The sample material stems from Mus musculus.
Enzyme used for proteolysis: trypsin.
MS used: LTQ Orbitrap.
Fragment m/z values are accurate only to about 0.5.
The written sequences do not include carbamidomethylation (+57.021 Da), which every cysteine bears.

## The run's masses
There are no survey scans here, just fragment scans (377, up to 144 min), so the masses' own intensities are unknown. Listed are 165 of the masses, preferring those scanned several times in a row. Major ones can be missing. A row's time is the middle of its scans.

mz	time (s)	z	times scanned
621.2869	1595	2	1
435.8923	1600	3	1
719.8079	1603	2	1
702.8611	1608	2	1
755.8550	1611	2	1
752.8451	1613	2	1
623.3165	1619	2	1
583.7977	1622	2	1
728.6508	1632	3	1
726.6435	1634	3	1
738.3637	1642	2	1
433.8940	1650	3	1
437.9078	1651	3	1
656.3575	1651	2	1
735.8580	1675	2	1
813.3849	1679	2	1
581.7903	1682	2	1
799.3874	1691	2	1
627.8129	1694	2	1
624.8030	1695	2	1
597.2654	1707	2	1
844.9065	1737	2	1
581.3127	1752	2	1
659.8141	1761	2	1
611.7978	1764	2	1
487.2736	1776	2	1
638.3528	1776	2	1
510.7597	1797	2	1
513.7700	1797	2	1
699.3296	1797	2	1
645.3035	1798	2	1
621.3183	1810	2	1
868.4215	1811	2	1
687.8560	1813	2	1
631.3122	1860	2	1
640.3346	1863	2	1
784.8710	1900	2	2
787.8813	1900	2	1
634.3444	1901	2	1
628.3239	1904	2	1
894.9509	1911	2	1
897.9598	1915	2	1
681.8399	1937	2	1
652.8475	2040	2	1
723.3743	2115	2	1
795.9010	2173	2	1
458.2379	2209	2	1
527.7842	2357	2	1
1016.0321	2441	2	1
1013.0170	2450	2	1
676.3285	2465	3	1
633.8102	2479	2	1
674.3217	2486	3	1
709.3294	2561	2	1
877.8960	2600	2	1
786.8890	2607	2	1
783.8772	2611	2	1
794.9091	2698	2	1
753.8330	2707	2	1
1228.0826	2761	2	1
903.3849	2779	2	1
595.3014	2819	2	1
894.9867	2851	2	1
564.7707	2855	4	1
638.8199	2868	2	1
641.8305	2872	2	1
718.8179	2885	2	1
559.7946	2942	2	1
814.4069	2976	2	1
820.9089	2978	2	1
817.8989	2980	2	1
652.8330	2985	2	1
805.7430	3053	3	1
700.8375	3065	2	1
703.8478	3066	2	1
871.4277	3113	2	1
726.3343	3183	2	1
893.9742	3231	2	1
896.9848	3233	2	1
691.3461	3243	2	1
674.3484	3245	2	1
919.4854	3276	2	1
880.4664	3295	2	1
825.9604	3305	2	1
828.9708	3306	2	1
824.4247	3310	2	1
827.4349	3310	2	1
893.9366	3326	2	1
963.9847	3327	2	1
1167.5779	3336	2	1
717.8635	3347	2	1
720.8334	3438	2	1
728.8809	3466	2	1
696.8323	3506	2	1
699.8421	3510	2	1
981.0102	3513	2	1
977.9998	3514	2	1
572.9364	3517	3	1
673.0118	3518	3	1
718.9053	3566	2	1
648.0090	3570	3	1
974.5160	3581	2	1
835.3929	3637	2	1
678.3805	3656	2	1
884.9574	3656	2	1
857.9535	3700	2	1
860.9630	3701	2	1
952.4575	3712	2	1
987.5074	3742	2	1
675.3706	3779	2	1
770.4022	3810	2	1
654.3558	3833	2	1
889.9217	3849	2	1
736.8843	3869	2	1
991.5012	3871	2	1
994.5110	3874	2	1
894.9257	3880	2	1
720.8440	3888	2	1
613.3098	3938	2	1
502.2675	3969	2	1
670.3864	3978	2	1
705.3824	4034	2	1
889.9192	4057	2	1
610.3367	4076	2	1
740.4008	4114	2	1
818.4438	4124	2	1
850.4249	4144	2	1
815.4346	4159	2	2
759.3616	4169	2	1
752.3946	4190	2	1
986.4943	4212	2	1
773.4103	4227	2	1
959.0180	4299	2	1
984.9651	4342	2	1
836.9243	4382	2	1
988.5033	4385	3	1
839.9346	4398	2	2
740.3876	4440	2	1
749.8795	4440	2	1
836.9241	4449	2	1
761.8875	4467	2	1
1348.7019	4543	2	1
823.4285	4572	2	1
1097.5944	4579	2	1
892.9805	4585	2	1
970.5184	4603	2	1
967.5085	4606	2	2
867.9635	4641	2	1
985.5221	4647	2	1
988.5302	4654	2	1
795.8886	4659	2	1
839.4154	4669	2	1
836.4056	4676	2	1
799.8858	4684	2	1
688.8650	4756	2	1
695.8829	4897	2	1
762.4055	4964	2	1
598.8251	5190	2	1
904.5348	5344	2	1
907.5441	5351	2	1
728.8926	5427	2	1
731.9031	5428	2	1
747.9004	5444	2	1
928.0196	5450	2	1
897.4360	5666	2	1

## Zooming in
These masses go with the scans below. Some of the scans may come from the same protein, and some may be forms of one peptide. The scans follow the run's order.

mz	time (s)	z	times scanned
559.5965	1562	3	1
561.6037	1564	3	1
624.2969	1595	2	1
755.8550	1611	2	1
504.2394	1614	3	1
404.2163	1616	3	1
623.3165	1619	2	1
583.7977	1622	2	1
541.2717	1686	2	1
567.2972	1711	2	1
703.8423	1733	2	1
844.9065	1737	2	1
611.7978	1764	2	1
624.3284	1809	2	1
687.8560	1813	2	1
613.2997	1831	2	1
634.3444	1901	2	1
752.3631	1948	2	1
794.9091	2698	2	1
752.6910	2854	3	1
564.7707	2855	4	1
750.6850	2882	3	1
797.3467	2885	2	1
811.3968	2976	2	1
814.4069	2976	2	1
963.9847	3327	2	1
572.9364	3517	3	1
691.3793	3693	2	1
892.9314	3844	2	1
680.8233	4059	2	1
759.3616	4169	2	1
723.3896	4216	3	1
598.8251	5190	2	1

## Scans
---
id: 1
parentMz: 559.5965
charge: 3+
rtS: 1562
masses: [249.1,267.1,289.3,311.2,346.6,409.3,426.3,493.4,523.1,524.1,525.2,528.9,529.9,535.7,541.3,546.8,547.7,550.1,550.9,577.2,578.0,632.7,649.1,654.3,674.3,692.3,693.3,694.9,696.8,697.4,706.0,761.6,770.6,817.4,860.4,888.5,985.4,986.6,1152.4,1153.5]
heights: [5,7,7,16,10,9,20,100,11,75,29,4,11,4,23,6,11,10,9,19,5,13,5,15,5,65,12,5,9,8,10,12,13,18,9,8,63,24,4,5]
Annotated peaks: 289.3 is y2 +NR | 426.3 is y3 +H | 525.2 is y4 +V | 654.3 is y5 +E | 817.4 is y6 +Y | 409.3 is y6++ | 888.5 is y7 +A | 985.4 is y8 +P | 493.4 is y8++ | 528.9 is y9++ +A | 1153.5 is y10 +P | 706.0 is y12++ +EQ | 770.6 is y13++ +E | 267.1 is b2 +HE | 524.1 is b4 +EQ | 311.2 is b5++ +P | 692.3 is b6 +A | 346.6 is b6++ | 860.4 is b8 +PA | 1152.4 is b10 +YE | 694.9 is b12++ +VH | 696.8 is y12-H2O++ | 249.1 is b2-H2O | 674.3 is b6-H2O | 577.2 is y10++ or b10++ | 693.3 is b6 M+1 | 986.6 is y8 M+1
Interpretation: HEEQPAPAYEVHNR
Confidence: 99%
From: Tight junction protein 1 (Tjp1, P39447)

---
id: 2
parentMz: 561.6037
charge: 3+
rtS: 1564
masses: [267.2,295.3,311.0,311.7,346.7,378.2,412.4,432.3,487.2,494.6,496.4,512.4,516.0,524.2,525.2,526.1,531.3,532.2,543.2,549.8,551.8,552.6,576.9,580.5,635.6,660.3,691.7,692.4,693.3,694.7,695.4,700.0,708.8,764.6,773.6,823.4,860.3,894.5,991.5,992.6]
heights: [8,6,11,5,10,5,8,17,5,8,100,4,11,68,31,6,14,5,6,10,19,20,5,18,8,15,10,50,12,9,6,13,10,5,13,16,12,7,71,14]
Relative to scan 1, the neutral mass is about 6.02 Da heavier. The peaks in common include scan 1's b2, b4, b5++, b6, b6++, b8 and b12++. Moved by the same mass: that scan's y2 to 295.3, y3 to 432.3, y4 to 531.3, y5 to 660.3, y6 to 823.4.
Annotated peaks: 295.3 is y2 +NR(+6.02) | 432.3 is y3 +H | 531.3 is y4 +V | 660.3 is y5 +E | 823.4 is y6 +Y | 412.4 is y6++ | 894.5 is y7 +A | 991.5 is y8 +P | 496.4 is y8++ | 580.5 is y10++ +PA | 708.8 is y12++ +EQ | 773.6 is y13++ +E | 516.0 is y13+++ | 267.2 is b2 +HE | 524.2 is b4 +EQ | 311.0 is b5++ +P | 692.4 is b6 +A | 346.7 is b6++ | 860.3 is b8 +PA | 512.4 is b9++ +Y | 576.9 is b10++ +E | 694.7 is b12++ +VH | 487.2 is y8-H2O++ | 700.0 is y12-H2O++ | 764.6 is y13-H2O++ | 378.2 is b3-H2O | 525.2 is b4 M+1 | 532.2 is y4 M+1 | 693.3 is b6 M+1 | 992.6 is y8 M+1
Interpretation: HEEQPAPAYEVHNR(+6.02)
Confidence: 99%
From: Tight junction protein 1 (Tjp1, P39447)

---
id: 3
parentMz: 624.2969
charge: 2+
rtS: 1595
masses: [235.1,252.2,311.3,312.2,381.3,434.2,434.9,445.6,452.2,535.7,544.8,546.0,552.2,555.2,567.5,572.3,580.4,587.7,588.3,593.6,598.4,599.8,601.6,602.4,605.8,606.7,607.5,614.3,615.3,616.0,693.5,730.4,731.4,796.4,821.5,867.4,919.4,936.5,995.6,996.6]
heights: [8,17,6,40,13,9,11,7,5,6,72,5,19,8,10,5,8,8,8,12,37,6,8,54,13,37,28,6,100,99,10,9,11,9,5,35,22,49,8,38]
Annotated peaks: 312.2 is y2 +MR(+6.02) | 796.4 is y6 | 867.4 is y7 +A | 996.6 is y8 +E | 567.5 is y9++ +H | 252.2 is b2 +NH | 381.3 is b3 +E | 452.2 is b4 +A | 580.4 is b5 +Q | 693.5 is b6 +I | 821.5 is b7 +Q | 936.5 is b8 +D | 235.1 is b2-NH3 | 434.2 is b4-H2O | 615.3 is precursor-H2O++
Interpretation: NHEAQIQDMR(+6.02)
Confidence: 99%
From: Myosin-10 (Myh10, Q61879)

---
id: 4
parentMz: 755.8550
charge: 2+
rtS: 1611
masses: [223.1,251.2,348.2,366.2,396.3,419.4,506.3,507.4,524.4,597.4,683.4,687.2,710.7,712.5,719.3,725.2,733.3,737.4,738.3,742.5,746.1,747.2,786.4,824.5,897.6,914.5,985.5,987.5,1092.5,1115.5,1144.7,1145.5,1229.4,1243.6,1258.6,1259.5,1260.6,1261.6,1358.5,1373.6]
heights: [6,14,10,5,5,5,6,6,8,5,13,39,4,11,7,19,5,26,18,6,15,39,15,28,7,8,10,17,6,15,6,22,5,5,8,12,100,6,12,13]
Annotated peaks: 396.3 is y3 +NEK(+6.02) | 524.4 is y4 +Q | 786.4 is y6 +VY | 914.5 is y7 +Q | 985.5 is y8 +A | 1145.5 is y9 +C | 1260.6 is y10 +D | 1373.6 is y11 +I | 251.2 is b2 +HI | 366.2 is b3 +D | 597.4 is b5 +CA | 725.2 is b6 +Q | 824.5 is b7 +V | 987.5 is b8 +Y | 1115.5 is b9 +Q | 1229.4 is b10 +N | 1358.5 is b11 +E | 506.3 is y4-H2O | 507.4 is y4-NH3 | 1243.6 is y10-NH3 | 348.2 is b3-H2O | 223.1 is a2 | 687.2 is y5 or y11++ | 747.2 is precursor-H2O++ | 1261.6 is y10 M+1
Interpretation: HIDCAQVYQNEK(+6.02)
Confidence: 99%
From: Aldo-keto reductase family 1 member B1 (Akr1b1, P45376)

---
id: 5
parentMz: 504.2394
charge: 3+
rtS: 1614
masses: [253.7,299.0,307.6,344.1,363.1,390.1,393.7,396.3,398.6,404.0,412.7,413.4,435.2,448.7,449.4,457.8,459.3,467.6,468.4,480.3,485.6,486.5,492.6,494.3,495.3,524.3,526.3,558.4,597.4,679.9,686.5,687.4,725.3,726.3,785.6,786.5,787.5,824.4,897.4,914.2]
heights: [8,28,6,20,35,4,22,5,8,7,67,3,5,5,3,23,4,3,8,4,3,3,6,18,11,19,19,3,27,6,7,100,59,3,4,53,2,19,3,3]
The same neutral mass as scan 4, in a different charge state and at about the same time. Recurring here: scan 4's b5, b6, b7, y3, y4 and y6.
Annotated peaks: 396.3 is y3 +NEK(+6.02) | 524.3 is y4 +Q | 687.4 is y5 +Y | 344.1 is y5++ | 786.5 is y6 +V | 393.7 is y6++ | 457.8 is y7++ +Q | 526.3 is b4 | 597.4 is b5 +A | 299.0 is b5++ | 725.3 is b6 +Q | 363.1 is b6++ | 824.4 is b7 +V | 412.7 is b7++ | 494.3 is b8++ +Y | 558.4 is b9++ +Q | 679.9 is b11++ +NE | 726.3 is b6 M+1 | 787.5 is y6 M+1
Interpretation: HIDCAQVYQNEK(+6.02)
Confidence: 99%
From: Aldo-keto reductase family 1 member B1 (Akr1b1, P45376)

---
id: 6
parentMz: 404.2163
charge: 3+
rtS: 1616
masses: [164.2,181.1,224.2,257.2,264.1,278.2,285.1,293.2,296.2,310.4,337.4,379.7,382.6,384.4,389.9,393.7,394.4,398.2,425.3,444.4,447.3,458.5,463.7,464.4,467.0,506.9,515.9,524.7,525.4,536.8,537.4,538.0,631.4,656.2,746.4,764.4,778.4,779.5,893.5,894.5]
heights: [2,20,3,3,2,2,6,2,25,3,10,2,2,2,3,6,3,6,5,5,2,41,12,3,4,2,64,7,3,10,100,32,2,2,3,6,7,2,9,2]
Annotated peaks: 181.1 is y1 +R(+6.02) | 296.2 is y2 +D | 425.3 is y3 +E | 764.4 is y6 +PEL | 382.6 is y6++ | 463.7 is y7++ +R(+6.02) | 537.4 is y8++ +F | 285.1 is b2 +HF | 447.3 is b3 +R(+6.02) | 224.2 is b3++ | 337.4 is b5++ +PE | 393.7 is b6++ +L | 458.5 is b7++ +E | 515.9 is b8++ +D | 746.4 is y6-H2O | 506.9 is b8-H2O++ | 257.2 is a2 | 398.2 is precursor-H2O+++
Interpretation: HFR(+6.02)PELEDR(+6.02)
Confidence: 99%
From: NADH dehydrogenase [ubiquinone] flavoprotein 1, mitochondrial (Ndufv1, Q91YT0)

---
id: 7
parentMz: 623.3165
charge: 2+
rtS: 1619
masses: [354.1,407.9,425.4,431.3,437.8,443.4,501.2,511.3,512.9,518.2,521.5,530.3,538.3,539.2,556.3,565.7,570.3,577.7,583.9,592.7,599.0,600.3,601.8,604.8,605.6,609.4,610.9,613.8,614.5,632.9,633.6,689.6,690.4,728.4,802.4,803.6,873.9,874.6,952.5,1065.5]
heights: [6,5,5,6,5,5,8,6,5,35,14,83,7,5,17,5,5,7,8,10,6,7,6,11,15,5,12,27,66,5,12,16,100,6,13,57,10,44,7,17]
Annotated peaks: 431.3 is y3 +HLR(+6.02) | 518.2 is y4 +S | 633.6 is y5 +D | 690.4 is y6 +G | 803.6 is y7 +L | 874.6 is y8 +A | 437.8 is y8++ | 530.3 is y10++ +GQ | 443.4 is b5 | 556.3 is b6 +L | 728.4 is b8 +GD | 952.5 is b10 +SH | 1065.5 is b11 +L | 521.5 is y10-H2O++ | 538.3 is b6-H2O | 614.5 is precursor-H2O++
Interpretation: ADGQALGDSHLR(+6.02)
Confidence: 99%
From: Ribonucleoprotein PTB-binding 1 (Raver1, Q9CW46)

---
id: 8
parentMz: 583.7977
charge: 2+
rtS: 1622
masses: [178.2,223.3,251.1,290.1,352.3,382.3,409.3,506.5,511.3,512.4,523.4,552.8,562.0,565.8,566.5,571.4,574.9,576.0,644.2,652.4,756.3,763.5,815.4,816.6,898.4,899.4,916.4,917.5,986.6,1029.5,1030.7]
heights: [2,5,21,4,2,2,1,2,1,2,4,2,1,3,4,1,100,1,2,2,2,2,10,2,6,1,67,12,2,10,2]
Annotated peaks: 523.4 is y4 | 652.4 is y5 +E | 815.4 is y6 +Y | 916.4 is y7 +T | 1029.5 is y8 +L | 251.1 is b2 +HL | 898.4 is y7-H2O | 223.3 is a2 | 574.9 is precursor-H2O++ | 816.6 is y6 M+1 | 917.5 is y7 M+1 | 1030.7 is y8 M+1
Interpretation: HLTYENVER(+6.02)
Confidence: 99%
From: Ras-related protein Rab-11B (Rab11b, P46638) (or a close relative)

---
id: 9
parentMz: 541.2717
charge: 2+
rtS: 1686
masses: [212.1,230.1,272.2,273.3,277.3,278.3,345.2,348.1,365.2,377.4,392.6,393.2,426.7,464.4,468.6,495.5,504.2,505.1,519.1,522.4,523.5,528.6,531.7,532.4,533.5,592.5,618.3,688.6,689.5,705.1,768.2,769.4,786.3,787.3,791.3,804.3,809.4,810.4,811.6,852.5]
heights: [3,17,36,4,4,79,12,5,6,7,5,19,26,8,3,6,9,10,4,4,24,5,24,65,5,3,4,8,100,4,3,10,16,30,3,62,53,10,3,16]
Annotated peaks: 278.3 is y2 +PR(+6.02) | 377.4 is y3 +V | 464.4 is y4 +S | 592.5 is y5 +Q | 689.5 is y6 +P | 345.2 is y6++ | 852.5 is y7 +Y | 426.7 is y7++ | 230.1 is b2 +DN | 393.2 is b3 +Y | 618.3 is b5 +PQ | 804.3 is b7 +SV | 212.1 is b2-H2O | 787.3 is b7-NH3 | 365.2 is a3 | 532.4 is precursor-H2O++
Interpretation: DNYPQSVPR(+6.02)
Confidence: 99%
From: Unconventional myosin-Ic (Myo1c, Q9WTI7)

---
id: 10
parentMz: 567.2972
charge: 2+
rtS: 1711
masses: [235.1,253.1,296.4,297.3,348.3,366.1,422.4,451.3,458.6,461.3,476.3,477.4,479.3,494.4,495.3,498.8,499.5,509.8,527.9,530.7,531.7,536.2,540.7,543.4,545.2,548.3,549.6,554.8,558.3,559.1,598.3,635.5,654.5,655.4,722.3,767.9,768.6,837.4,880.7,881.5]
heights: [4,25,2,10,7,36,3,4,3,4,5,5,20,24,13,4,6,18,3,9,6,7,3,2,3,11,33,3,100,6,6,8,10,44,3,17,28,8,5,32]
Annotated peaks: 297.3 is y3 +SGK(+6.02) | 598.3 is y6 +VSD | 655.4 is y7 +G | 768.6 is y8 +L | 881.5 is y9 +L | 509.8 is y10++ +H | 253.1 is b2 +DH | 366.1 is b3 +L | 479.3 is b4 +L | 536.2 is b5 +G | 635.5 is b6 +V | 722.3 is b7 +S | 837.4 is b8 +D | 235.1 is b2-H2O | 348.3 is b3-H2O | 461.3 is b4-H2O | 451.3 is a4 | 558.3 is precursor-H2O++
Interpretation: DHLLGVSDSGK(+6.02)
Confidence: 99%
From: Guanine deaminase (Gda, Q9R111)

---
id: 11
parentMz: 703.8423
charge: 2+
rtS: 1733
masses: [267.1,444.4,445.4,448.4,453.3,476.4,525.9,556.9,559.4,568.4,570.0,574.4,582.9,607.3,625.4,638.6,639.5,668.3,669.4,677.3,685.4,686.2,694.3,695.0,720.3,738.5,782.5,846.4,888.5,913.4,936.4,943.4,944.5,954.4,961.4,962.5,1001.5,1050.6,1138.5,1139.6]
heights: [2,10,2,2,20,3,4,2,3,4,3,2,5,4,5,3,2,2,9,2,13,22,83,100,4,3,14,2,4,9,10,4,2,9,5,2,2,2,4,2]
Annotated peaks: 453.3 is y4 | 568.4 is y5 +D | 669.4 is y6 +T | 782.5 is y7 +L | 913.4 is y8 +M | 1050.6 is y9 +H | 525.9 is y9++ | 582.9 is y10++ +N | 625.4 is b5 | 738.5 is b6 +L | 954.4 is b8 +TD | 556.9 is b10++ +TG | 476.4 is b4-H2O | 607.3 is b5-H2O | 720.3 is b6-H2O | 936.4 is b8-H2O | 695.0 is precursor-H2O++
Interpretation: ELNHMLTDTGNR(+6.02)
Confidence: 99%
From: Protein S100-A16 (S100a16, Q9D708)

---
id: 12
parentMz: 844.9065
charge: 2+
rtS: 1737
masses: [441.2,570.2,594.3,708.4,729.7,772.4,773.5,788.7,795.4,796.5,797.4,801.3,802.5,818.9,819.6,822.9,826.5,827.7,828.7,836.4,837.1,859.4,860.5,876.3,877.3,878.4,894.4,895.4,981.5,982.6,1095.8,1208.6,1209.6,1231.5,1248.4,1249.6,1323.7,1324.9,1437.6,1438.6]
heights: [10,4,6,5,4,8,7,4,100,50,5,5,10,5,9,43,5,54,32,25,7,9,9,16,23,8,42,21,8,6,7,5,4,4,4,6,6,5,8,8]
Annotated peaks: 441.2 is y3 +PYR(+6.02) | 570.2 is y4 +E | 981.5 is y8 | 1095.8 is y9 +N | 1208.6 is y10 +L | 1323.7 is y11 +D | 1437.6 is y12 +N | 594.3 is b5 | 708.4 is b6 +N | 1248.4 is b11 | 876.3 is b8-H2O | 1231.5 is b11-NH3 | 795.4 is y6 or b7 | 877.3 is b8-NH3 or y7-NH3 | 894.4 is y7 or b8 | 982.6 is y8 M+1 | 1209.6 is y10 M+1 | 1324.9 is y11 M+1 | 1438.6 is y12 M+1
Interpretation: NHNDLNSVPQEPYR(+6.02)
Confidence: 99%
From: Lysosomal alpha-glucosidase (Gaa, P70699)

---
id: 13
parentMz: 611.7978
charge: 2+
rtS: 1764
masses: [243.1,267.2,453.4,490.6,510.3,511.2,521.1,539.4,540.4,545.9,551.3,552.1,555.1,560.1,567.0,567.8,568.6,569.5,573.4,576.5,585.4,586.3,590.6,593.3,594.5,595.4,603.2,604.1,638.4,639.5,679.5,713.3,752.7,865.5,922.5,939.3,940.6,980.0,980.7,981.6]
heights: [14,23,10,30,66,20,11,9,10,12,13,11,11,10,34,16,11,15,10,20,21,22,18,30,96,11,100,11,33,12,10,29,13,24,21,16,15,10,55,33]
Annotated peaks: 267.2 is y2 +NK(+6.02) | 453.4 is y3 +W | 510.3 is y4 +G | 638.4 is y5 +Q | 865.5 is y7 +NL | 980.7 is y8 +D | 555.1 is y9++ +Q | 243.1 is b2 +NQ | 585.4 is b5 +DNL | 713.3 is b6 +Q | 603.2 is precursor-H2O++ | 511.2 is y4 M+1 | 639.5 is y5 M+1 | 981.6 is y8 M+1
Interpretation: NQDNLQGWNK(+6.02)
Confidence: 99%
From: UMP-CMP kinase (Cmpk1, Q9DBP5)

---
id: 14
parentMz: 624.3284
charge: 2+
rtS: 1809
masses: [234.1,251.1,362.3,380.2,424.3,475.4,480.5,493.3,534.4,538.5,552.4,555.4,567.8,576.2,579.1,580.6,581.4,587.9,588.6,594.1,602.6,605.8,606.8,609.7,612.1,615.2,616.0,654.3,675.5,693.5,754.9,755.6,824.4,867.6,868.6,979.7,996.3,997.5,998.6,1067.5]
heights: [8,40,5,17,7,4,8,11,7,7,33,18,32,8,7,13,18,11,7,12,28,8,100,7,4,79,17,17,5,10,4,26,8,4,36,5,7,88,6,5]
Annotated peaks: 424.3 is y3 +QDR(+6.02) | 555.4 is y4 +M | 654.3 is y5 +V | 755.6 is y6 +T | 868.6 is y7 +L | 997.5 is y8 +E | 567.8 is y9++ +H | 251.1 is b2 +LH | 380.2 is b3 +E | 493.3 is b4 +L | 594.1 is b5 +T | 693.5 is b6 +V | 824.4 is b7 +M | 1067.5 is b9 +QD | 534.4 is b9++ | 979.7 is y8-H2O | 234.1 is b2-NH3 | 362.3 is b3-H2O | 475.4 is b4-H2O | 576.2 is b5-H2O | 675.5 is b6-H2O | 615.2 is precursor-H2O++ | 998.6 is y8 M+1
Interpretation: LHELTVMQDR(+6.02)
Confidence: 99%
From: Kinesin-1 heavy chain (Kif5b, Q61768)

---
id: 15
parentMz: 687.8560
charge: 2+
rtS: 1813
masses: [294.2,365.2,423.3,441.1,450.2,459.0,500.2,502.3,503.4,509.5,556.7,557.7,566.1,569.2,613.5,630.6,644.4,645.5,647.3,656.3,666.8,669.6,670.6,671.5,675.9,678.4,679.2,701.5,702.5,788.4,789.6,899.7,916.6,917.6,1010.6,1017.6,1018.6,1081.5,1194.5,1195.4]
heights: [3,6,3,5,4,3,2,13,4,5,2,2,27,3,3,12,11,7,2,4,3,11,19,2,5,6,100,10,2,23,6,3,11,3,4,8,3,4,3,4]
Annotated peaks: 294.2 is y2 +LR(+6.02) | 365.2 is y3 +A | 502.3 is y4 +H | 630.6 is y5 +Q | 701.5 is y6 +A | 788.4 is y7 +S | 916.6 is y8 +Q | 1017.6 is y9 +T | 509.5 is y9++ | 566.1 is y10++ +I | 1010.6 is b9 | 1081.5 is b10 +A | 1194.5 is b11 +L | 613.5 is y5-NH3 | 441.1 is b4-H2O | 569.2 is b5-H2O | 656.3 is b6-H2O | 679.2 is precursor-H2O++ | 503.4 is y4 M+1 | 702.5 is y6 M+1 | 789.6 is y7 M+1 | 917.6 is y8 M+1 | 1018.6 is y9 M+1
Interpretation: EDITQSAQHALR(+6.02)
Confidence: 99%
From: Interleukin enhancer-binding factor 3 (Ilf3, Q9Z1X4)

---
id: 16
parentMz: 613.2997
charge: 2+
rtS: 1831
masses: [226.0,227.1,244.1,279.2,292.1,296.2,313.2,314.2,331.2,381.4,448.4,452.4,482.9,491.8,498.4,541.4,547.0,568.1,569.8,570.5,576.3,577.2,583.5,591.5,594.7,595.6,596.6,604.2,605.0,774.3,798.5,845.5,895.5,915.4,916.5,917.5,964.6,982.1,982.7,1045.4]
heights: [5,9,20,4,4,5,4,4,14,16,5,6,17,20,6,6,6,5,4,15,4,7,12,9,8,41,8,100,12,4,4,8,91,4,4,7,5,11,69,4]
Annotated peaks: 381.4 is y3 +SLR(+6.02) | 452.4 is y4 +A | 583.5 is y5 +M | 798.5 is y7 +SQ | 895.5 is y8 +P | 448.4 is y8++ | 982.7 is y9 +S | 491.8 is y9++ | 244.1 is b2 +DQ | 331.2 is b3 +S | 774.3 is b7 | 845.5 is b8 +A | 964.6 is y9-H2O | 482.9 is y9-H2O++ | 227.1 is b2-NH3 | 313.2 is b3-H2O | 498.4 is b5-NH3 | 915.4 is b9-NH3 | 604.2 is precursor-H2O++
Interpretation: DQSPSQMASLR(+6.02)
Confidence: 99%
From: Heme oxygenase 1 (Hmox1, P14901)

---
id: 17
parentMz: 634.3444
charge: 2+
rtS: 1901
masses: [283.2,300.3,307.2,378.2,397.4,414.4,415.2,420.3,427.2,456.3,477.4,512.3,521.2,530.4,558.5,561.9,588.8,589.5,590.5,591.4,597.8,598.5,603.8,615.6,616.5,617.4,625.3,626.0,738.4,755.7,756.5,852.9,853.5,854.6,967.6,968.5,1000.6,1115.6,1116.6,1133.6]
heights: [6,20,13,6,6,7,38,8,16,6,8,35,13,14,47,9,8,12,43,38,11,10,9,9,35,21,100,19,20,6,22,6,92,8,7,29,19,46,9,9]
Annotated peaks: 415.2 is y3 +FDK(+6.02) | 530.4 is y4 +D | 756.5 is y6 +LI | 968.5 is y8 +PD | 300.3 is b2 +HR(+6.02) | 397.4 is b3 +P | 512.3 is b4 +D | 853.5 is b7 +LID | 1000.6 is b8 +F | 1115.6 is b9 +D | 558.5 is b9++ | 283.2 is b2-NH3 | 427.2 is b7++ or y7-H2O++ | 738.4 is b6 or y6-H2O | 854.6 is b7 M+1 | 1116.6 is b9 M+1
Interpretation: HR(+6.02)PDLIDFDK(+6.02)
Confidence: 99%
From: Spectrin beta chain, non-erythrocytic 1 (Sptbn1, Q62261) (or a close relative)

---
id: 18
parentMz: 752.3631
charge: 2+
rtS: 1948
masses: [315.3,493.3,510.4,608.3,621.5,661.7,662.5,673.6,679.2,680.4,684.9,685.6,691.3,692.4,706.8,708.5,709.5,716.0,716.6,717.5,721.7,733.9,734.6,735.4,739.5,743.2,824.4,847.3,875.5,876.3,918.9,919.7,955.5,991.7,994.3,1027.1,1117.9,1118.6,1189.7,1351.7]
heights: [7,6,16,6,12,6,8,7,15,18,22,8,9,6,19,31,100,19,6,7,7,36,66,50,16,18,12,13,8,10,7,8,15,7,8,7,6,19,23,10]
Annotated peaks: 510.4 is y5 | 709.5 is y7 +QA | 824.4 is y8 +D | 955.5 is y9 +M | 1118.6 is y10 +Y | 1189.7 is y11 +A | 315.3 is b3 +NSI | 680.4 is b6 +AYM | 994.3 is b9 +DQA | 1351.7 is b13 | 493.3 is y5-NH3 | 662.5 is b6-H2O | 743.2 is precursor-H2O++
Interpretation: NSIAYMDQASGNVK(+6.02)
Confidence: 99%
From: Collagen alpha-1(III) chain (Col3a1, P08121)

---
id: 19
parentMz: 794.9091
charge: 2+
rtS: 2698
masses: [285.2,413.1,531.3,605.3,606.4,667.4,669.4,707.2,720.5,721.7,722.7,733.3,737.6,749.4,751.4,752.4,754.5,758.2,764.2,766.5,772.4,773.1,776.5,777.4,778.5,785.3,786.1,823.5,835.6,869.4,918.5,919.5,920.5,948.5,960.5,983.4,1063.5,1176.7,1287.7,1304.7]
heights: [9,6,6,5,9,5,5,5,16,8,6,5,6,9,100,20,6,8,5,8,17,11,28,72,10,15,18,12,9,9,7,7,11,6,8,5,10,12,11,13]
Annotated peaks: 606.4 is y5 | 720.5 is y6 +N | 835.6 is y7 +D | 948.5 is y8 +I | 1176.7 is y10 +LD | 1304.7 is y11 +Q | 285.2 is b2 +FH | 413.1 is b3 +Q | 754.5 is b6 +LDI | 869.4 is b7 +D | 983.4 is b8 +N | 1287.7 is y11-NH3 | 1063.5 is y9 or b9-NH3 | 786.1 is precursor-H2O++
Interpretation: FHQLDIDNPQSIR(+6.02)
Confidence: 99%
From: Carbonyl reductase [NADPH] 1 (Cbr1, P48758)

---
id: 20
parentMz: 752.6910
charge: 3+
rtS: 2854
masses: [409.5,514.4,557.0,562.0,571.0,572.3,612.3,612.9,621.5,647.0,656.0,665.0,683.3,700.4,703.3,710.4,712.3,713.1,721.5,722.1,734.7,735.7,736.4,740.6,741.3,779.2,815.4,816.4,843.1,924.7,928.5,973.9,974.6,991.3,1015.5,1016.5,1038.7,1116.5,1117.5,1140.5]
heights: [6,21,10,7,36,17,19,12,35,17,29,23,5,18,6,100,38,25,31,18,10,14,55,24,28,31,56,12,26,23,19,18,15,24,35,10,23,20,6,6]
Annotated peaks: 409.5 is y3 +VER(+6.02) | 572.3 is y4 +Y | 700.4 is y5 +Q | 815.4 is y6 +D | 928.5 is y7 +L | 1015.5 is y8 +S | 1116.5 is y9 +T | 991.3 is y17++ | 514.4 is b9++ | 1140.5 is b10 +I | 571.0 is b10++ | 621.5 is b11++ +T | 665.0 is b12++ +S | 721.5 is b13++ +L | 779.2 is b14++ +D | 843.1 is b15++ +Q | 924.7 is b16++ +Y | 973.9 is b17++ +V | 1038.7 is b18++ +E | 683.3 is y5-NH3 | 562.0 is b10-H2O++ | 612.3 is b11-H2O++ | 656.0 is b12-H2O++ | 712.3 is b13-H2O++ | 816.4 is y6 M+1 | 1016.5 is y8 M+1 | 1117.5 is y9 M+1
Interpretation: FQSSHHSTDITSLDQYVER(+6.02)
Confidence: 99%
From: Endoplasmin (Hsp90b1, P08113)

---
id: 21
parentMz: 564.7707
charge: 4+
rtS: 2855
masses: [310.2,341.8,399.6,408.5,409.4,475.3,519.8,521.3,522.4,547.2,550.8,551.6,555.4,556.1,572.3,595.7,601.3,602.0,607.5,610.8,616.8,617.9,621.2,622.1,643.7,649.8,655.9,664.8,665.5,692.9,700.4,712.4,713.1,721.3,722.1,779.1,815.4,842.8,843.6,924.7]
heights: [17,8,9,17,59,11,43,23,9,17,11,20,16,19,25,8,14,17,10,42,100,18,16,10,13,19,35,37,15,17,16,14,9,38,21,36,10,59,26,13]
Same neutral mass as scan 20, in a different charge state and at about the same time. Recurring here: that scan's b13++, b14++, b15++, b16++, y3, y4, y5 and y6.
Annotated peaks: 310.2 is y2 +ER(+6.02) | 409.4 is y3 +V | 572.3 is y4 +Y | 700.4 is y5 +Q | 815.4 is y6 +D | 621.2 is b11++ | 664.8 is b12++ +S | 721.3 is b13++ +L | 779.1 is b14++ +D | 519.8 is b14+++ | 842.8 is b15++ +Q | 924.7 is b16++ +Y | 616.8 is b16+++ | 692.9 is b18+++ +VE | 555.4 is y4-NH3 | 655.9 is b12-H2O++ | 712.4 is b13-H2O++
Interpretation: FQSSHHSTDITSLDQYVER(+6.02)
Confidence: 90%
From: Endoplasmin (Hsp90b1, P08113)

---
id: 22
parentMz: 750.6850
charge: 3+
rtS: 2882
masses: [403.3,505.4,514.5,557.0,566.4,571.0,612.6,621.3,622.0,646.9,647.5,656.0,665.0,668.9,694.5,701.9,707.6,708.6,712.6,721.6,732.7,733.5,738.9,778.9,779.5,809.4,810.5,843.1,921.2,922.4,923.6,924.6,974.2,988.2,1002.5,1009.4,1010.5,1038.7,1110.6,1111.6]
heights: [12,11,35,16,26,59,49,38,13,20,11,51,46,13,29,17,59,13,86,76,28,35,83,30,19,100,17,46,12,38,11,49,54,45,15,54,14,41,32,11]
Compared with scan 20, the neutral mass is about 6.02 Da lighter. Shared peaks include that scan's b11++, b12++, b13++, b14++, b15++, b16++, b17++ and b18++. Moved by the same mass: scan 20's y3 to 403.3, y4 to 566.4, y5 to 694.5, y6 to 809.4, y7 to 922.4.
Annotated peaks: 403.3 is y3 +VER | 566.4 is y4 +Y | 694.5 is y5 +Q | 809.4 is y6 +D | 922.4 is y7 +L | 1009.4 is y8 +S | 1110.6 is y9 +T | 612.6 is y10++ +I | 988.2 is y17++ | 701.9 is y18+++ +Q | 514.5 is b9++ | 571.0 is b10++ +I | 621.3 is b11++ +T | 665.0 is b12++ +S | 721.6 is b13++ +L | 778.9 is b14++ +D | 843.1 is b15++ +Q | 924.6 is b16++ +Y | 974.2 is b17++ +V | 1038.7 is b18++ +E | 505.4 is y8++ or b9-H2O++ | 810.5 is y6 M+1 | 923.6 is y7 M+1 | 1010.5 is y8 M+1 | 1111.6 is y9 M+1
Interpretation: FQSSHHSTDITSLDQYVER
Confidence: 99%
From: Endoplasmin (Hsp90b1, P08113)

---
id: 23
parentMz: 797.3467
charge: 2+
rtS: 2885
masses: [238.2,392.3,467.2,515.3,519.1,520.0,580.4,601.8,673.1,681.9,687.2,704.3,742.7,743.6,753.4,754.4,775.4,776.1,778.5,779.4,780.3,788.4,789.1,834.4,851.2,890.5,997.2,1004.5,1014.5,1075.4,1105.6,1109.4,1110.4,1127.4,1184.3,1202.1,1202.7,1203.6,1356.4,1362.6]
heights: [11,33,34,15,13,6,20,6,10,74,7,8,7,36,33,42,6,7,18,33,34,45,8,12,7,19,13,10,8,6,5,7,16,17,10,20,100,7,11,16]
Annotated peaks: 238.2 is y2 +GR(+6.02) | 467.2 is y5 +GGD | 580.4 is y6 +L | 743.6 is y7 +Y | 890.5 is y8 +F | 1004.5 is y9 +N | 1105.6 is y10 +T | 1202.7 is y11 +P | 601.8 is y11++ | 1362.6 is y12 +C | 681.9 is y12++ | 392.3 is b3 +CAC | 704.3 is b6 +PTN | 851.2 is b7 +F | 1014.5 is b8 +Y | 1127.4 is b9 +L | 1184.3 is b10 +G | 1356.4 is b12 +GD | 673.1 is y12-H2O++ | 687.2 is b6-NH3 | 834.4 is b7-NH3 | 997.2 is b8-NH3 | 1109.4 is b9-H2O | 1110.4 is b9-NH3 | 788.4 is precursor-H2O++ | 1203.6 is y11 M+1
Interpretation: CACPTNFYLGGDGR(+6.02)
Confidence: 99%
From: Prolow-density lipoprotein receptor-related protein 1 (Lrp1, Q91ZX7)

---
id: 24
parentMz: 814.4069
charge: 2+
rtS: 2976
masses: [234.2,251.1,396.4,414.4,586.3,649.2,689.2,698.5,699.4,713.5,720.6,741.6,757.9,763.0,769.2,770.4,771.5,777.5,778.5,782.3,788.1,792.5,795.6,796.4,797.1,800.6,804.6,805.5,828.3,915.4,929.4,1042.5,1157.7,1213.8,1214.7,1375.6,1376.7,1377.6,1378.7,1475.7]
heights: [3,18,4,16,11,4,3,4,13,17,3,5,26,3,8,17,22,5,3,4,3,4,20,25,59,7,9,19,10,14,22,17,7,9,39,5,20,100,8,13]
Annotated peaks: 713.5 is y6 | 828.3 is y7 +D | 929.4 is y8 +T | 1042.5 is y9 +L | 1157.7 is y10 +D | 1214.7 is y11 +G | 1377.6 is y12 +Y | 757.9 is y13++ +H | 251.1 is b2 +LH | 414.4 is b3 +Y | 586.3 is b5 +GD | 699.4 is b6 +L | 800.6 is b7 +T | 915.4 is b8 +D | 1376.7 is b12 | 1475.7 is b13 +V | 396.4 is b3-H2O | 782.3 is b7-H2O | 805.5 is precursor-H2O++ | 1378.7 is y12 M+1
Interpretation: LHYGDLTDSTCLVK(+6.02)
Confidence: 99%
From: GDP-mannose 4,6 dehydratase (Gmds, Q8K0C9)

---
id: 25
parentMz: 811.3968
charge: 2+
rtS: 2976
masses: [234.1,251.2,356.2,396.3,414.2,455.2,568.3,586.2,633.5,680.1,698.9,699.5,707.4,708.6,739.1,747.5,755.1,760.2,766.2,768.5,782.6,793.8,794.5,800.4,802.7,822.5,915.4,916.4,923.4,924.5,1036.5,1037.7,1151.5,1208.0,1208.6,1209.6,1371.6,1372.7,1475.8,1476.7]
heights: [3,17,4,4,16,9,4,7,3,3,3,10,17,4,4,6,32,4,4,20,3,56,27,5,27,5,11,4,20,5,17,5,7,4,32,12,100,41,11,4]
Against scan 24, the neutral mass is about 6.02 Da lighter. The peaks in common include scan 24's b2, b3, b5, b6, b7, b8 and b13. Shifted by that mass: scan 24's y6 to 707.4, y7 to 822.5, y8 to 923.4, y9 to 1036.5, y10 to 1151.5.
Annotated peaks: 707.4 is y6 | 822.5 is y7 +D | 923.4 is y8 +T | 1036.5 is y9 +L | 1151.5 is y10 +D | 1208.6 is y11 +G | 1371.6 is y12 +Y | 755.1 is y13++ +H | 251.2 is b2 +LH | 414.2 is b3 +Y | 586.2 is b5 +GD | 699.5 is b6 +L | 800.4 is b7 +T | 915.4 is b8 +D | 1475.8 is b13 | 234.1 is b2-NH3 | 396.3 is b3-H2O | 568.3 is b5-H2O | 782.6 is b7-H2O | 802.7 is precursor-H2O++ | 708.6 is y6 M+1 | 916.4 is b8 M+1 | 924.5 is y8 M+1 | 1209.6 is y11 M+1 | 1372.7 is y12 M+1 | 1476.7 is b13 M+1
Interpretation: LHYGDLTDSTCLVK
Confidence: 99%
From: GDP-mannose 4,6 dehydratase (Gmds, Q8K0C9)

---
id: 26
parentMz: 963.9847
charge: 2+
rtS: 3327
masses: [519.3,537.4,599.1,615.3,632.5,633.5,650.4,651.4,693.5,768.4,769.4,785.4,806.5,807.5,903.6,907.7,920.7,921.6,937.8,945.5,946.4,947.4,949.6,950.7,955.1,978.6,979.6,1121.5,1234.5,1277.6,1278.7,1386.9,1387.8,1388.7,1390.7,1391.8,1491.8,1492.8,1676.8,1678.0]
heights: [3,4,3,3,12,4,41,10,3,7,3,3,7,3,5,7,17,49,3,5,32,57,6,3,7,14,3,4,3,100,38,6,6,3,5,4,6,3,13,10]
Annotated peaks: 693.5 is y5 | 806.5 is y6 +I | 921.6 is y7 +D | 978.6 is y8 +G | 1277.6 is y11 +PSD | 1390.7 is y12 +I | 1491.8 is y13 +T | 1676.8 is y15 +GQ | 537.4 is b5 | 650.4 is b6 +I | 949.6 is b9 +PSD | 1121.5 is b11 +GD | 1234.5 is b12 +I | 903.6 is y7-H2O | 519.3 is b5-H2O | 632.5 is b6-H2O | 955.1 is precursor-H2O++ | 651.4 is b6 M+1 | 807.5 is y6 M+1 | 950.7 is b9 M+1 | 979.6 is y8 M+1 | 1278.7 is y11 M+1 | 1391.8 is y12 M+1 | 1492.8 is y13 M+1 | 1678.0 is y15 M+1
Interpretation: IHGQTIPSDGDIFTYTR(+6.02)
Confidence: 99%
From: Aldehyde dehydrogenase 1A1 (Aldh1a1, P24549)

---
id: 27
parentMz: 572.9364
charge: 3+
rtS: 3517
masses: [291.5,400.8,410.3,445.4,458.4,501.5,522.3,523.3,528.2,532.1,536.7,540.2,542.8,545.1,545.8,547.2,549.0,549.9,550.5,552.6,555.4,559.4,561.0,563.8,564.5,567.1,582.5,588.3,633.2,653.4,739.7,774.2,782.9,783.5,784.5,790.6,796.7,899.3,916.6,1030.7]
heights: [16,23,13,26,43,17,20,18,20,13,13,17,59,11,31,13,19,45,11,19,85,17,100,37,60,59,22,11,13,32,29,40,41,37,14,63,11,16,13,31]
Annotated peaks: 445.4 is y3 +YEK(+6.02) | 582.5 is y4 +H | 653.4 is y5 +A | 400.8 is y6++ +F | 458.4 is y7++ +D | 1030.7 is y8 +D | 790.6 is y13++ | 782.9 is b13++ | 559.4 is b10-H2O++ | 522.3 is b5-H2O or b13+++ | 567.1 is precursor-H2O+++
Interpretation: HTTSIFDDFAHYEK(+6.02)
Confidence: 99%
From: YTH domain-containing family protein 3 (Ythdf3, Q8BYK6)

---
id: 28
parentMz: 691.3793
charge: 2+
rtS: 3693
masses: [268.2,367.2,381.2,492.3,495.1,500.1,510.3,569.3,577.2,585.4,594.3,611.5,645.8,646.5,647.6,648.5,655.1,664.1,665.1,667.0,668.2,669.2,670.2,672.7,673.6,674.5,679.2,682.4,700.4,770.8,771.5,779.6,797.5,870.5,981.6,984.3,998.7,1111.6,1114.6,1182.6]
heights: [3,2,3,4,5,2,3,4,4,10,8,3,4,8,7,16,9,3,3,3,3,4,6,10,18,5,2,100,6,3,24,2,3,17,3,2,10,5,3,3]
Annotated peaks: 268.2 is y2 +SR(+6.02) | 381.2 is y3 +I | 585.4 is y5 +GF | 700.4 is y6 +D | 771.5 is y7 +A | 870.5 is y8 +V | 998.7 is y9 +Q | 1111.6 is y10 +L | 1182.6 is y11 +A | 611.5 is b6 | 797.5 is b8 +AD | 1114.6 is b11 +GFI | 510.3 is y4-H2O | 981.6 is y9-NH3 | 367.2 is b4-NH3 | 594.3 is b6-NH3 | 682.4 is precursor-H2O++
Interpretation: QAALQVADGFISR(+6.02)
Confidence: 99%
From: Macrophage-capping protein (Capg, P24452)

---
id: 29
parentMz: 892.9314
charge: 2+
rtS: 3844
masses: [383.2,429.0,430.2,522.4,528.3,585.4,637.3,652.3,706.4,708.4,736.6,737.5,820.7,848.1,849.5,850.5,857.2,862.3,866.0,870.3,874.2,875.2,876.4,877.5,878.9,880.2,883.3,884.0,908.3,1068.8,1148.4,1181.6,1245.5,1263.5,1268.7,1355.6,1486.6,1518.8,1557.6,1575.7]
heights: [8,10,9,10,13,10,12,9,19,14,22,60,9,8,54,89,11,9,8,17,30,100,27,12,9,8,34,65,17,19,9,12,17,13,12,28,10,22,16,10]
Annotated peaks: 522.4 is y5 | 637.3 is y6 +D | 708.4 is y7 +A | 908.3 is y9 +SL | 1181.6 is y11 +LC | 1268.7 is y12 +S | 1355.6 is y13 +S | 1518.8 is y14 +Y | 1148.4 is b10 | 1263.5 is b11 +D | 1575.7 is b14 +QLA | 1245.5 is b11-H2O | 1486.6 is b13-H2O | 1557.6 is b14-H2O | 849.5 is a7 | 884.0 is precursor-H2O++
Interpretation: EHYSSLCSLADQLAGK(+6.02)
Confidence: 99%
From: Metalloreductase STEAP3 (Steap3, Q8CI59)

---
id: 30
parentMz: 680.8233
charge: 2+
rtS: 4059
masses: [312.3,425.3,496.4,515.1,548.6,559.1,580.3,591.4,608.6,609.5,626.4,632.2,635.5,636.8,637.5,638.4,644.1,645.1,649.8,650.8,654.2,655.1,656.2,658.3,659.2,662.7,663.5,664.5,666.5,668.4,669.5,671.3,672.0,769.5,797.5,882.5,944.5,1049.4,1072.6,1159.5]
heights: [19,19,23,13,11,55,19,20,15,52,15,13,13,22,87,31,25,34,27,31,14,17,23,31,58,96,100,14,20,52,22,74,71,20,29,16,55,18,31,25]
Annotated peaks: 312.3 is y2 +MR(+6.02) | 425.3 is y3 +L | 496.4 is y4 +A | 797.5 is y6 +DW | 944.5 is y7 +F | 1072.6 is y8 +Q | 1159.5 is y9 +S | 580.3 is y9++ | 671.3 is precursor-H2O++
Interpretation: NSSQFDWALMR(+6.02)
Confidence: 99%
From: Leucine-rich PPR motif-containing protein, mitochondrial (Lrpprc, Q6PB66)

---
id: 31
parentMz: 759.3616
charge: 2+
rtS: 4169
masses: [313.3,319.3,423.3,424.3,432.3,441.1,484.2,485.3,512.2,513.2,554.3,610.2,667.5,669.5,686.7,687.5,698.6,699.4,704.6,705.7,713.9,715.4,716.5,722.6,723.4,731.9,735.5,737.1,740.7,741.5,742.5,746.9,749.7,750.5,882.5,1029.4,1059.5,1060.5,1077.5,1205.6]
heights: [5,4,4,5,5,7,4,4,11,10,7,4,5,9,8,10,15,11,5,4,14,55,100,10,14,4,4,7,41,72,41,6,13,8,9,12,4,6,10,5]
Annotated peaks: 313.3 is y2 +CK(+6.02) | 441.1 is y3 +Q | 554.3 is y4 +L | 667.5 is y5 +L | 882.5 is y7 +SQ | 1029.4 is y8 +F | 723.4 is b6 | 1077.5 is b9 +QLL | 1205.6 is b10 +Q | 423.3 is y3-H2O | 424.3 is y3-NH3 | 1059.5 is b9-H2O | 1060.5 is b9-NH3
Interpretation: NDCVFSQLLQCK(+6.02)
Confidence: 90%
From: Rabankyrin-5 (Ankfy1, Q810B6)

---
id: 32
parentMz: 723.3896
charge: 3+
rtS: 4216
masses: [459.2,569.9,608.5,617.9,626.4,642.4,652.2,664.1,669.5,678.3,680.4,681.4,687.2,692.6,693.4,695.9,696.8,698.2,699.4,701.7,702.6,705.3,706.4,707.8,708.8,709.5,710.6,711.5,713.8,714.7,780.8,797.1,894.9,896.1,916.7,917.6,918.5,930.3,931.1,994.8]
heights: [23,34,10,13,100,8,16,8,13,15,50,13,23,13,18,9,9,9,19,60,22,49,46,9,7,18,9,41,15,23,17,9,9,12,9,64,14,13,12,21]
Annotated peaks: 608.5 is y5 | 917.6 is y8 +PVL | 698.2 is b6 | 569.9 is b11++ | 626.4 is b12++ +L | 780.8 is b15++ +PVL | 894.9 is b17++ +DL | 994.8 is b19++ +AQ | 918.5 is y8 M+1
Interpretation: NYPEGHQAAAVLPVLDLAQR(+6.02)
Confidence: 60%
From: NADH dehydrogenase [ubiquinone] flavoprotein 2, mitochondrial (Ndufv2, Q9D6J6), if the peptide is right

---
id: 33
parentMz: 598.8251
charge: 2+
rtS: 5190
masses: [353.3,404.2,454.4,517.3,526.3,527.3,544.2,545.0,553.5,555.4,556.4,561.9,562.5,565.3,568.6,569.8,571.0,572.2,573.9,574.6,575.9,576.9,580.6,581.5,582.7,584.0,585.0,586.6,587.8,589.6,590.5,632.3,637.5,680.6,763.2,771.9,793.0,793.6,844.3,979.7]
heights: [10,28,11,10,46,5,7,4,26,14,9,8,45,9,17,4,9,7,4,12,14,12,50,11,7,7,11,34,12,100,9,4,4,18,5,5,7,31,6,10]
Annotated peaks: 353.3 is y3 +SLK(+6.02) | 680.6 is y6 +DLV | 793.6 is y7 +L | 979.7 is y8 +W | 404.2 is b3 +CGW | 517.3 is b4 +L | 632.3 is b5 +D | 589.6 is precursor-H2O++
Interpretation: CGWLDLVSLK(+6.02)
Confidence: 99%
From: Adenylosuccinate synthetase isozyme 2 (Adss2, P46664)

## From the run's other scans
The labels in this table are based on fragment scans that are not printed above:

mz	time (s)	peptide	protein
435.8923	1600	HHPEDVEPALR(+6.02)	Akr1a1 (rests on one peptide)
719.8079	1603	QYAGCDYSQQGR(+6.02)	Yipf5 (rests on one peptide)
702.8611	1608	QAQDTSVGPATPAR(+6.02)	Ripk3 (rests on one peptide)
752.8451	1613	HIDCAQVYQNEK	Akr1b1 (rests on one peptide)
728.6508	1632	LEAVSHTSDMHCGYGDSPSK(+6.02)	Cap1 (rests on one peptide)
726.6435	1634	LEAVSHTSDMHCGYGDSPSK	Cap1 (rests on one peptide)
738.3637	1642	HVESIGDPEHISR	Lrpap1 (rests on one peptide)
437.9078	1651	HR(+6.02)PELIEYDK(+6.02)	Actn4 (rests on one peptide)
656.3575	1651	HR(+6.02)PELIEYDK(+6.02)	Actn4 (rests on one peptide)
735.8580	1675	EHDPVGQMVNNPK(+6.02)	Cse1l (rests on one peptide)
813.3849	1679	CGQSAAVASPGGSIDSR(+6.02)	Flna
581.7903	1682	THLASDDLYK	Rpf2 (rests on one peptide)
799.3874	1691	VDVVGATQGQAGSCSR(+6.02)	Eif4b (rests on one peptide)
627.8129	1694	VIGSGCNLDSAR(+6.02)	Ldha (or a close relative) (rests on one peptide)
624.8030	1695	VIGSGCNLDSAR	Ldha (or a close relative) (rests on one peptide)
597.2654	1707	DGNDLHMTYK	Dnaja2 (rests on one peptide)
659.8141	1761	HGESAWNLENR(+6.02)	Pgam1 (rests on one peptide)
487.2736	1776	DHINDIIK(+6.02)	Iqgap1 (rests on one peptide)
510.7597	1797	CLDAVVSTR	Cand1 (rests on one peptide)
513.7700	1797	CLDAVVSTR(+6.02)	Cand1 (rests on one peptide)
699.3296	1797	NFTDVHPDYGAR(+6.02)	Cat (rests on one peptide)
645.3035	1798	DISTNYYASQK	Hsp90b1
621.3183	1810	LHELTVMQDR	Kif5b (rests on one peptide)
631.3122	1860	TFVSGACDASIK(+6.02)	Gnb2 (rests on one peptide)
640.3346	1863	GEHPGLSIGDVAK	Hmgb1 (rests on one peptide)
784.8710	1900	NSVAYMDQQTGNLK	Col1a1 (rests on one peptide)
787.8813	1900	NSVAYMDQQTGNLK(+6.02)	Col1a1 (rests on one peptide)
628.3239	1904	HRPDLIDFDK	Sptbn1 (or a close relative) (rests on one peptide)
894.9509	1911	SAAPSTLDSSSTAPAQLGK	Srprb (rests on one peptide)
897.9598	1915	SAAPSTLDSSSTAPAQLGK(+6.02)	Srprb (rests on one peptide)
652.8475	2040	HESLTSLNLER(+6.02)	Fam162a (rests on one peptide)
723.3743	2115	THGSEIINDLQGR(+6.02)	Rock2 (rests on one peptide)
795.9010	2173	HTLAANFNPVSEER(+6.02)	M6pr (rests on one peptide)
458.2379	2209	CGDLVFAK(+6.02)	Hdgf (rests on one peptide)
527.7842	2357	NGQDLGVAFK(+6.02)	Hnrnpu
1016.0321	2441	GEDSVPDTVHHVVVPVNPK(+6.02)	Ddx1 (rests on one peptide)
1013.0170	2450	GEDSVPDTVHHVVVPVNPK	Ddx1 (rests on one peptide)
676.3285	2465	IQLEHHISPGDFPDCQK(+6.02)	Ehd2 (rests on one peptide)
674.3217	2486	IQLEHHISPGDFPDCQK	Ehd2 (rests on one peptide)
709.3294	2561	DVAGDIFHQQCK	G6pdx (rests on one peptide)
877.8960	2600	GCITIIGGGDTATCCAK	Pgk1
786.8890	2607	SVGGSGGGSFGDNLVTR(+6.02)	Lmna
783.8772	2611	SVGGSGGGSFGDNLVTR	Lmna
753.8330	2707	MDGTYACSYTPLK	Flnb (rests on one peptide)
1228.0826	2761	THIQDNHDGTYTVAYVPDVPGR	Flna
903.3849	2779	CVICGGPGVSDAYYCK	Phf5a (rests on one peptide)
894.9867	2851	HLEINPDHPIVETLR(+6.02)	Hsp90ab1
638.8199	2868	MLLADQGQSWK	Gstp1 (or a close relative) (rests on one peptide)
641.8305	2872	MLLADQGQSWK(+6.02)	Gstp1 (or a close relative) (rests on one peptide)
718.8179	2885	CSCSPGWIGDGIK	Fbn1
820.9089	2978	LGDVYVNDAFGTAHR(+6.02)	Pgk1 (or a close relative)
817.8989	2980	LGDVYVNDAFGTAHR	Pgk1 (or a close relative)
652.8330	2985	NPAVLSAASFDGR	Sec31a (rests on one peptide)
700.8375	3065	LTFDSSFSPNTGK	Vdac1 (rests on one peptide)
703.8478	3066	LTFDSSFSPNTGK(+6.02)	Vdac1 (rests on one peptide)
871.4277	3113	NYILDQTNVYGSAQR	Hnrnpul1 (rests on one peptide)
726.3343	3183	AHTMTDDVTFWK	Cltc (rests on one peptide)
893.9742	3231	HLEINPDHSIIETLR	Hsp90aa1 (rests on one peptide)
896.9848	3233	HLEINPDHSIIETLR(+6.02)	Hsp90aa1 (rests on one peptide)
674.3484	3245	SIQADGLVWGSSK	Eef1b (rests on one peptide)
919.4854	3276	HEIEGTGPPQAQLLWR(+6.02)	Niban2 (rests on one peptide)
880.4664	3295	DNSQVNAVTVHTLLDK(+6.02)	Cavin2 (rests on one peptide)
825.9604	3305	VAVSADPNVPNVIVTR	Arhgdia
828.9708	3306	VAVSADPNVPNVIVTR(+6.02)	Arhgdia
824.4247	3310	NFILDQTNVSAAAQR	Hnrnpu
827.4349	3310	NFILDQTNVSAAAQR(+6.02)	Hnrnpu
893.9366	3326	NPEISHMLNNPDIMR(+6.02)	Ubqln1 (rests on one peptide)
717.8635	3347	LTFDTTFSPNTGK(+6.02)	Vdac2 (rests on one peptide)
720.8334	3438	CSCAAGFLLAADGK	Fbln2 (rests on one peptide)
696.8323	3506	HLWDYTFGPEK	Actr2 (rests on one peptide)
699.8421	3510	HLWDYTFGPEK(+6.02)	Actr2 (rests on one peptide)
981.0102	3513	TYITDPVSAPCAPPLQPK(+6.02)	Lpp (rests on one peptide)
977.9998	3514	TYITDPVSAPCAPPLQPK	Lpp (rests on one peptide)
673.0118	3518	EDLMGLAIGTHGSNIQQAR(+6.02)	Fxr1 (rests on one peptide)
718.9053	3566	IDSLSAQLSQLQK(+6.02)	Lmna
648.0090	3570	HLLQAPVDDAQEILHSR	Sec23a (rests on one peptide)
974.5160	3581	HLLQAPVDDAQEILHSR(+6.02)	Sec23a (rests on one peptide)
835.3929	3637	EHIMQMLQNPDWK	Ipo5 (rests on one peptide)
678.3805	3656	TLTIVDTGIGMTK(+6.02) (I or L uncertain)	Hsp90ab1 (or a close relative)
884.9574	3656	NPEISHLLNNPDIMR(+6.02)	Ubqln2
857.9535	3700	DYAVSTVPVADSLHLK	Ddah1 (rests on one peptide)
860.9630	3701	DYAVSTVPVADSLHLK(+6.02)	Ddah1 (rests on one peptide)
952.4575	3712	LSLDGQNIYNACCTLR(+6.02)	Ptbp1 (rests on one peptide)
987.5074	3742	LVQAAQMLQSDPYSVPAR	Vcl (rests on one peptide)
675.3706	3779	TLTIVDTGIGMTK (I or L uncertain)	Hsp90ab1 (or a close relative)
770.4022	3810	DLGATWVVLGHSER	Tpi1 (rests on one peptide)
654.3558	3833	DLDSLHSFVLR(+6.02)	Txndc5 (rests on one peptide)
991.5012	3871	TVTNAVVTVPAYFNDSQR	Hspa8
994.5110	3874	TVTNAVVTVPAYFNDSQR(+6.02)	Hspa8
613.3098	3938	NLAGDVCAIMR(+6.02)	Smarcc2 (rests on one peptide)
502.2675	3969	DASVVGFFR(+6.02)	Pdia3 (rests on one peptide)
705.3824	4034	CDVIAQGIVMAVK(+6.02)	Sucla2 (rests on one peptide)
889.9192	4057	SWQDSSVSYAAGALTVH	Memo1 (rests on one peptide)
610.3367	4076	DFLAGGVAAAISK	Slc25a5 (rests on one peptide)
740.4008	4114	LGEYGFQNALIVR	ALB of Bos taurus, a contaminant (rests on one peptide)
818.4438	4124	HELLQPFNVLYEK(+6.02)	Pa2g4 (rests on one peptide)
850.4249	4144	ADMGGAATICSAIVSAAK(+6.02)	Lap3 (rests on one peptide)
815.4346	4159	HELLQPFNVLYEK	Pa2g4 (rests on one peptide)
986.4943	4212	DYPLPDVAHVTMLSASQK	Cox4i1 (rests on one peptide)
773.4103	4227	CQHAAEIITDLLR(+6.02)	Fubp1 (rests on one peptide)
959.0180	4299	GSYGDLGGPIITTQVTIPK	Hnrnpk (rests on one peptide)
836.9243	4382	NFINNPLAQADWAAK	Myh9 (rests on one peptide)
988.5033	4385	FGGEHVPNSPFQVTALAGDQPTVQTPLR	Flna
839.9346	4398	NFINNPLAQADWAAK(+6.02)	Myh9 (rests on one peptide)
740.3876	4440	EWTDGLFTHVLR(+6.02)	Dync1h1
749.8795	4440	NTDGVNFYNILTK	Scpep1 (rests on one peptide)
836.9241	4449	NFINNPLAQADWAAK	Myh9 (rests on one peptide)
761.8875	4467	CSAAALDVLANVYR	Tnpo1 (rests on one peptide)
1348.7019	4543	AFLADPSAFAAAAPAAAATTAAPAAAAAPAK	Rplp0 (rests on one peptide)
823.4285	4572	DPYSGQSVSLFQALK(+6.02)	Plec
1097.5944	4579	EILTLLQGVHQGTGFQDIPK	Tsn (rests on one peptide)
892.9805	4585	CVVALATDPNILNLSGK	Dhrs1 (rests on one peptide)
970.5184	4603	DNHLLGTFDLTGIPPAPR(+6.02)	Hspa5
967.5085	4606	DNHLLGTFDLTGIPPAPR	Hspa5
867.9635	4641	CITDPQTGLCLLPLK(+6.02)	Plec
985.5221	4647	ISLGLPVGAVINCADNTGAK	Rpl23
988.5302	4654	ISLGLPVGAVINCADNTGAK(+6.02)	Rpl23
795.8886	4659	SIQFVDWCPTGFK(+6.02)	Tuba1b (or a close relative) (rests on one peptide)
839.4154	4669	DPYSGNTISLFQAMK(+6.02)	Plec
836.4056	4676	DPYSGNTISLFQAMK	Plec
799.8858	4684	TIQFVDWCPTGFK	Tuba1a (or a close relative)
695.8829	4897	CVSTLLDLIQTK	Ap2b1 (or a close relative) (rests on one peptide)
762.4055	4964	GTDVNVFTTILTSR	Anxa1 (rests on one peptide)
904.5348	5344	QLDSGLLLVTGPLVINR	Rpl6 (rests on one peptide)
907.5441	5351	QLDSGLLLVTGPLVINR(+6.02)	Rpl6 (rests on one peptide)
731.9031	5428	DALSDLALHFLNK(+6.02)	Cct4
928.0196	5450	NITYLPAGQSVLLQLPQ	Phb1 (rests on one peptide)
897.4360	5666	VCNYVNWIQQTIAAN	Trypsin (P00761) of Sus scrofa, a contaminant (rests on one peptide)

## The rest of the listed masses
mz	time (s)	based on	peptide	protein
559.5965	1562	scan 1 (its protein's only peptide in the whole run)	HEEQPAPAYEVHNR	Tjp1 (rests on one peptide)
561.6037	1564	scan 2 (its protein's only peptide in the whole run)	HEEQPAPAYEVHNR(+6.02)	Tjp1 (rests on one peptide)
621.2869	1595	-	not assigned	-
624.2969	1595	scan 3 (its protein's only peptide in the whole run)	NHEAQIQDMR(+6.02)	Myh10 (rests on one peptide)
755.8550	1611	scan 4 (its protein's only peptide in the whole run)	HIDCAQVYQNEK(+6.02)	Akr1b1 (rests on one peptide)
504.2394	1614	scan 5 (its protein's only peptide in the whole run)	HIDCAQVYQNEK(+6.02)	Akr1b1 (rests on one peptide)
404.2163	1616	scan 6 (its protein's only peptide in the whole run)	HFR(+6.02)PELEDR(+6.02)	Ndufv1 (rests on one peptide)
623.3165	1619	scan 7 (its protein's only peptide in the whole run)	ADGQALGDSHLR(+6.02)	Raver1 (rests on one peptide)
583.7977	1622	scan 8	HLTYENVER(+6.02)	Rab11b (or a close relative)
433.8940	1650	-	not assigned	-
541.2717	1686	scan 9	DNYPQSVPR(+6.02)	Myo1c
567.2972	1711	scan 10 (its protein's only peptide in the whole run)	DHLLGVSDSGK(+6.02)	Gda (rests on one peptide)
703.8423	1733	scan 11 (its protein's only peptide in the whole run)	ELNHMLTDTGNR(+6.02)	S100a16 (rests on one peptide)
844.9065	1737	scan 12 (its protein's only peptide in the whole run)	NHNDLNSVPQEPYR(+6.02)	Gaa (rests on one peptide)
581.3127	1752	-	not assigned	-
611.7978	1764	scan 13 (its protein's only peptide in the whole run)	NQDNLQGWNK(+6.02)	Cmpk1 (rests on one peptide)
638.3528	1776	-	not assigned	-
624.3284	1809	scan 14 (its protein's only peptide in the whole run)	LHELTVMQDR(+6.02)	Kif5b (rests on one peptide)
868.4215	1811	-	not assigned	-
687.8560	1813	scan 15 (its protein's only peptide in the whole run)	EDITQSAQHALR(+6.02)	Ilf3 (rests on one peptide)
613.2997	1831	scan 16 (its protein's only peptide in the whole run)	DQSPSQMASLR(+6.02)	Hmox1 (rests on one peptide)
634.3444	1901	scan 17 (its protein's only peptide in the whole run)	HR(+6.02)PDLIDFDK(+6.02)	Sptbn1 (or a close relative) (rests on one peptide)
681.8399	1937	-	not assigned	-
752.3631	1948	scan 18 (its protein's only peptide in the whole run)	NSIAYMDQASGNVK(+6.02)	Col3a1 (rests on one peptide)
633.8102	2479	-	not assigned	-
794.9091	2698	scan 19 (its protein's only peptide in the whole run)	FHQLDIDNPQSIR(+6.02)	Cbr1 (rests on one peptide)
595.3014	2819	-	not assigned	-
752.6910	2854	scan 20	FQSSHHSTDITSLDQYVER(+6.02)	Hsp90b1
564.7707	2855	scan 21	FQSSHHSTDITSLDQYVER(+6.02)	Hsp90b1
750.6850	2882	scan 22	FQSSHHSTDITSLDQYVER	Hsp90b1
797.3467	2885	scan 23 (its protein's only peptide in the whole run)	CACPTNFYLGGDGR(+6.02)	Lrp1 (rests on one peptide)
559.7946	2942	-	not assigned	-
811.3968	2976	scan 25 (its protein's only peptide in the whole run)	LHYGDLTDSTCLVK	Gmds (rests on one peptide)
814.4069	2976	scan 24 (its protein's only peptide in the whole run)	LHYGDLTDSTCLVK(+6.02)	Gmds (rests on one peptide)
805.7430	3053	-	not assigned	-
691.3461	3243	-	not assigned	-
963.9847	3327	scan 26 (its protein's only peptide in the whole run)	IHGQTIPSDGDIFTYTR(+6.02)	Aldh1a1 (rests on one peptide)
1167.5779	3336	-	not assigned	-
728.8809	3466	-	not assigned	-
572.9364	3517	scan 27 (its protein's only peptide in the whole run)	HTTSIFDDFAHYEK(+6.02)	Ythdf3 (rests on one peptide)
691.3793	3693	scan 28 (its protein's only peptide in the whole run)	QAALQVADGFISR(+6.02)	Capg (rests on one peptide)
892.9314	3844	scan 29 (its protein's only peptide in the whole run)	EHYSSLCSLADQLAGK(+6.02)	Steap3 (rests on one peptide)
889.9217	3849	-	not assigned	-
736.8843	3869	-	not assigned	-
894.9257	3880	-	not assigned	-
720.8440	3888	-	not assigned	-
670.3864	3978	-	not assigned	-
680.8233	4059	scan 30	NSSQFDWALMR(+6.02)	Lrpprc
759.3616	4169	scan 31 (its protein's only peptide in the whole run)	NDCVFSQLLQCK(+6.02)	Ankfy1 (rests on one peptide)
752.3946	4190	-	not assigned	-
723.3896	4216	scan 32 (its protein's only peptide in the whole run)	NYPEGHQAAAVLPVLDLAQR(+6.02) (uncertain)	Ndufv2, if the peptide is right (rests on one peptide)
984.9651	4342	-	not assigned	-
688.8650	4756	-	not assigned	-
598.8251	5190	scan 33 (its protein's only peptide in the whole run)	CGWLDLVSLK(+6.02)	Adss2 (rests on one peptide)
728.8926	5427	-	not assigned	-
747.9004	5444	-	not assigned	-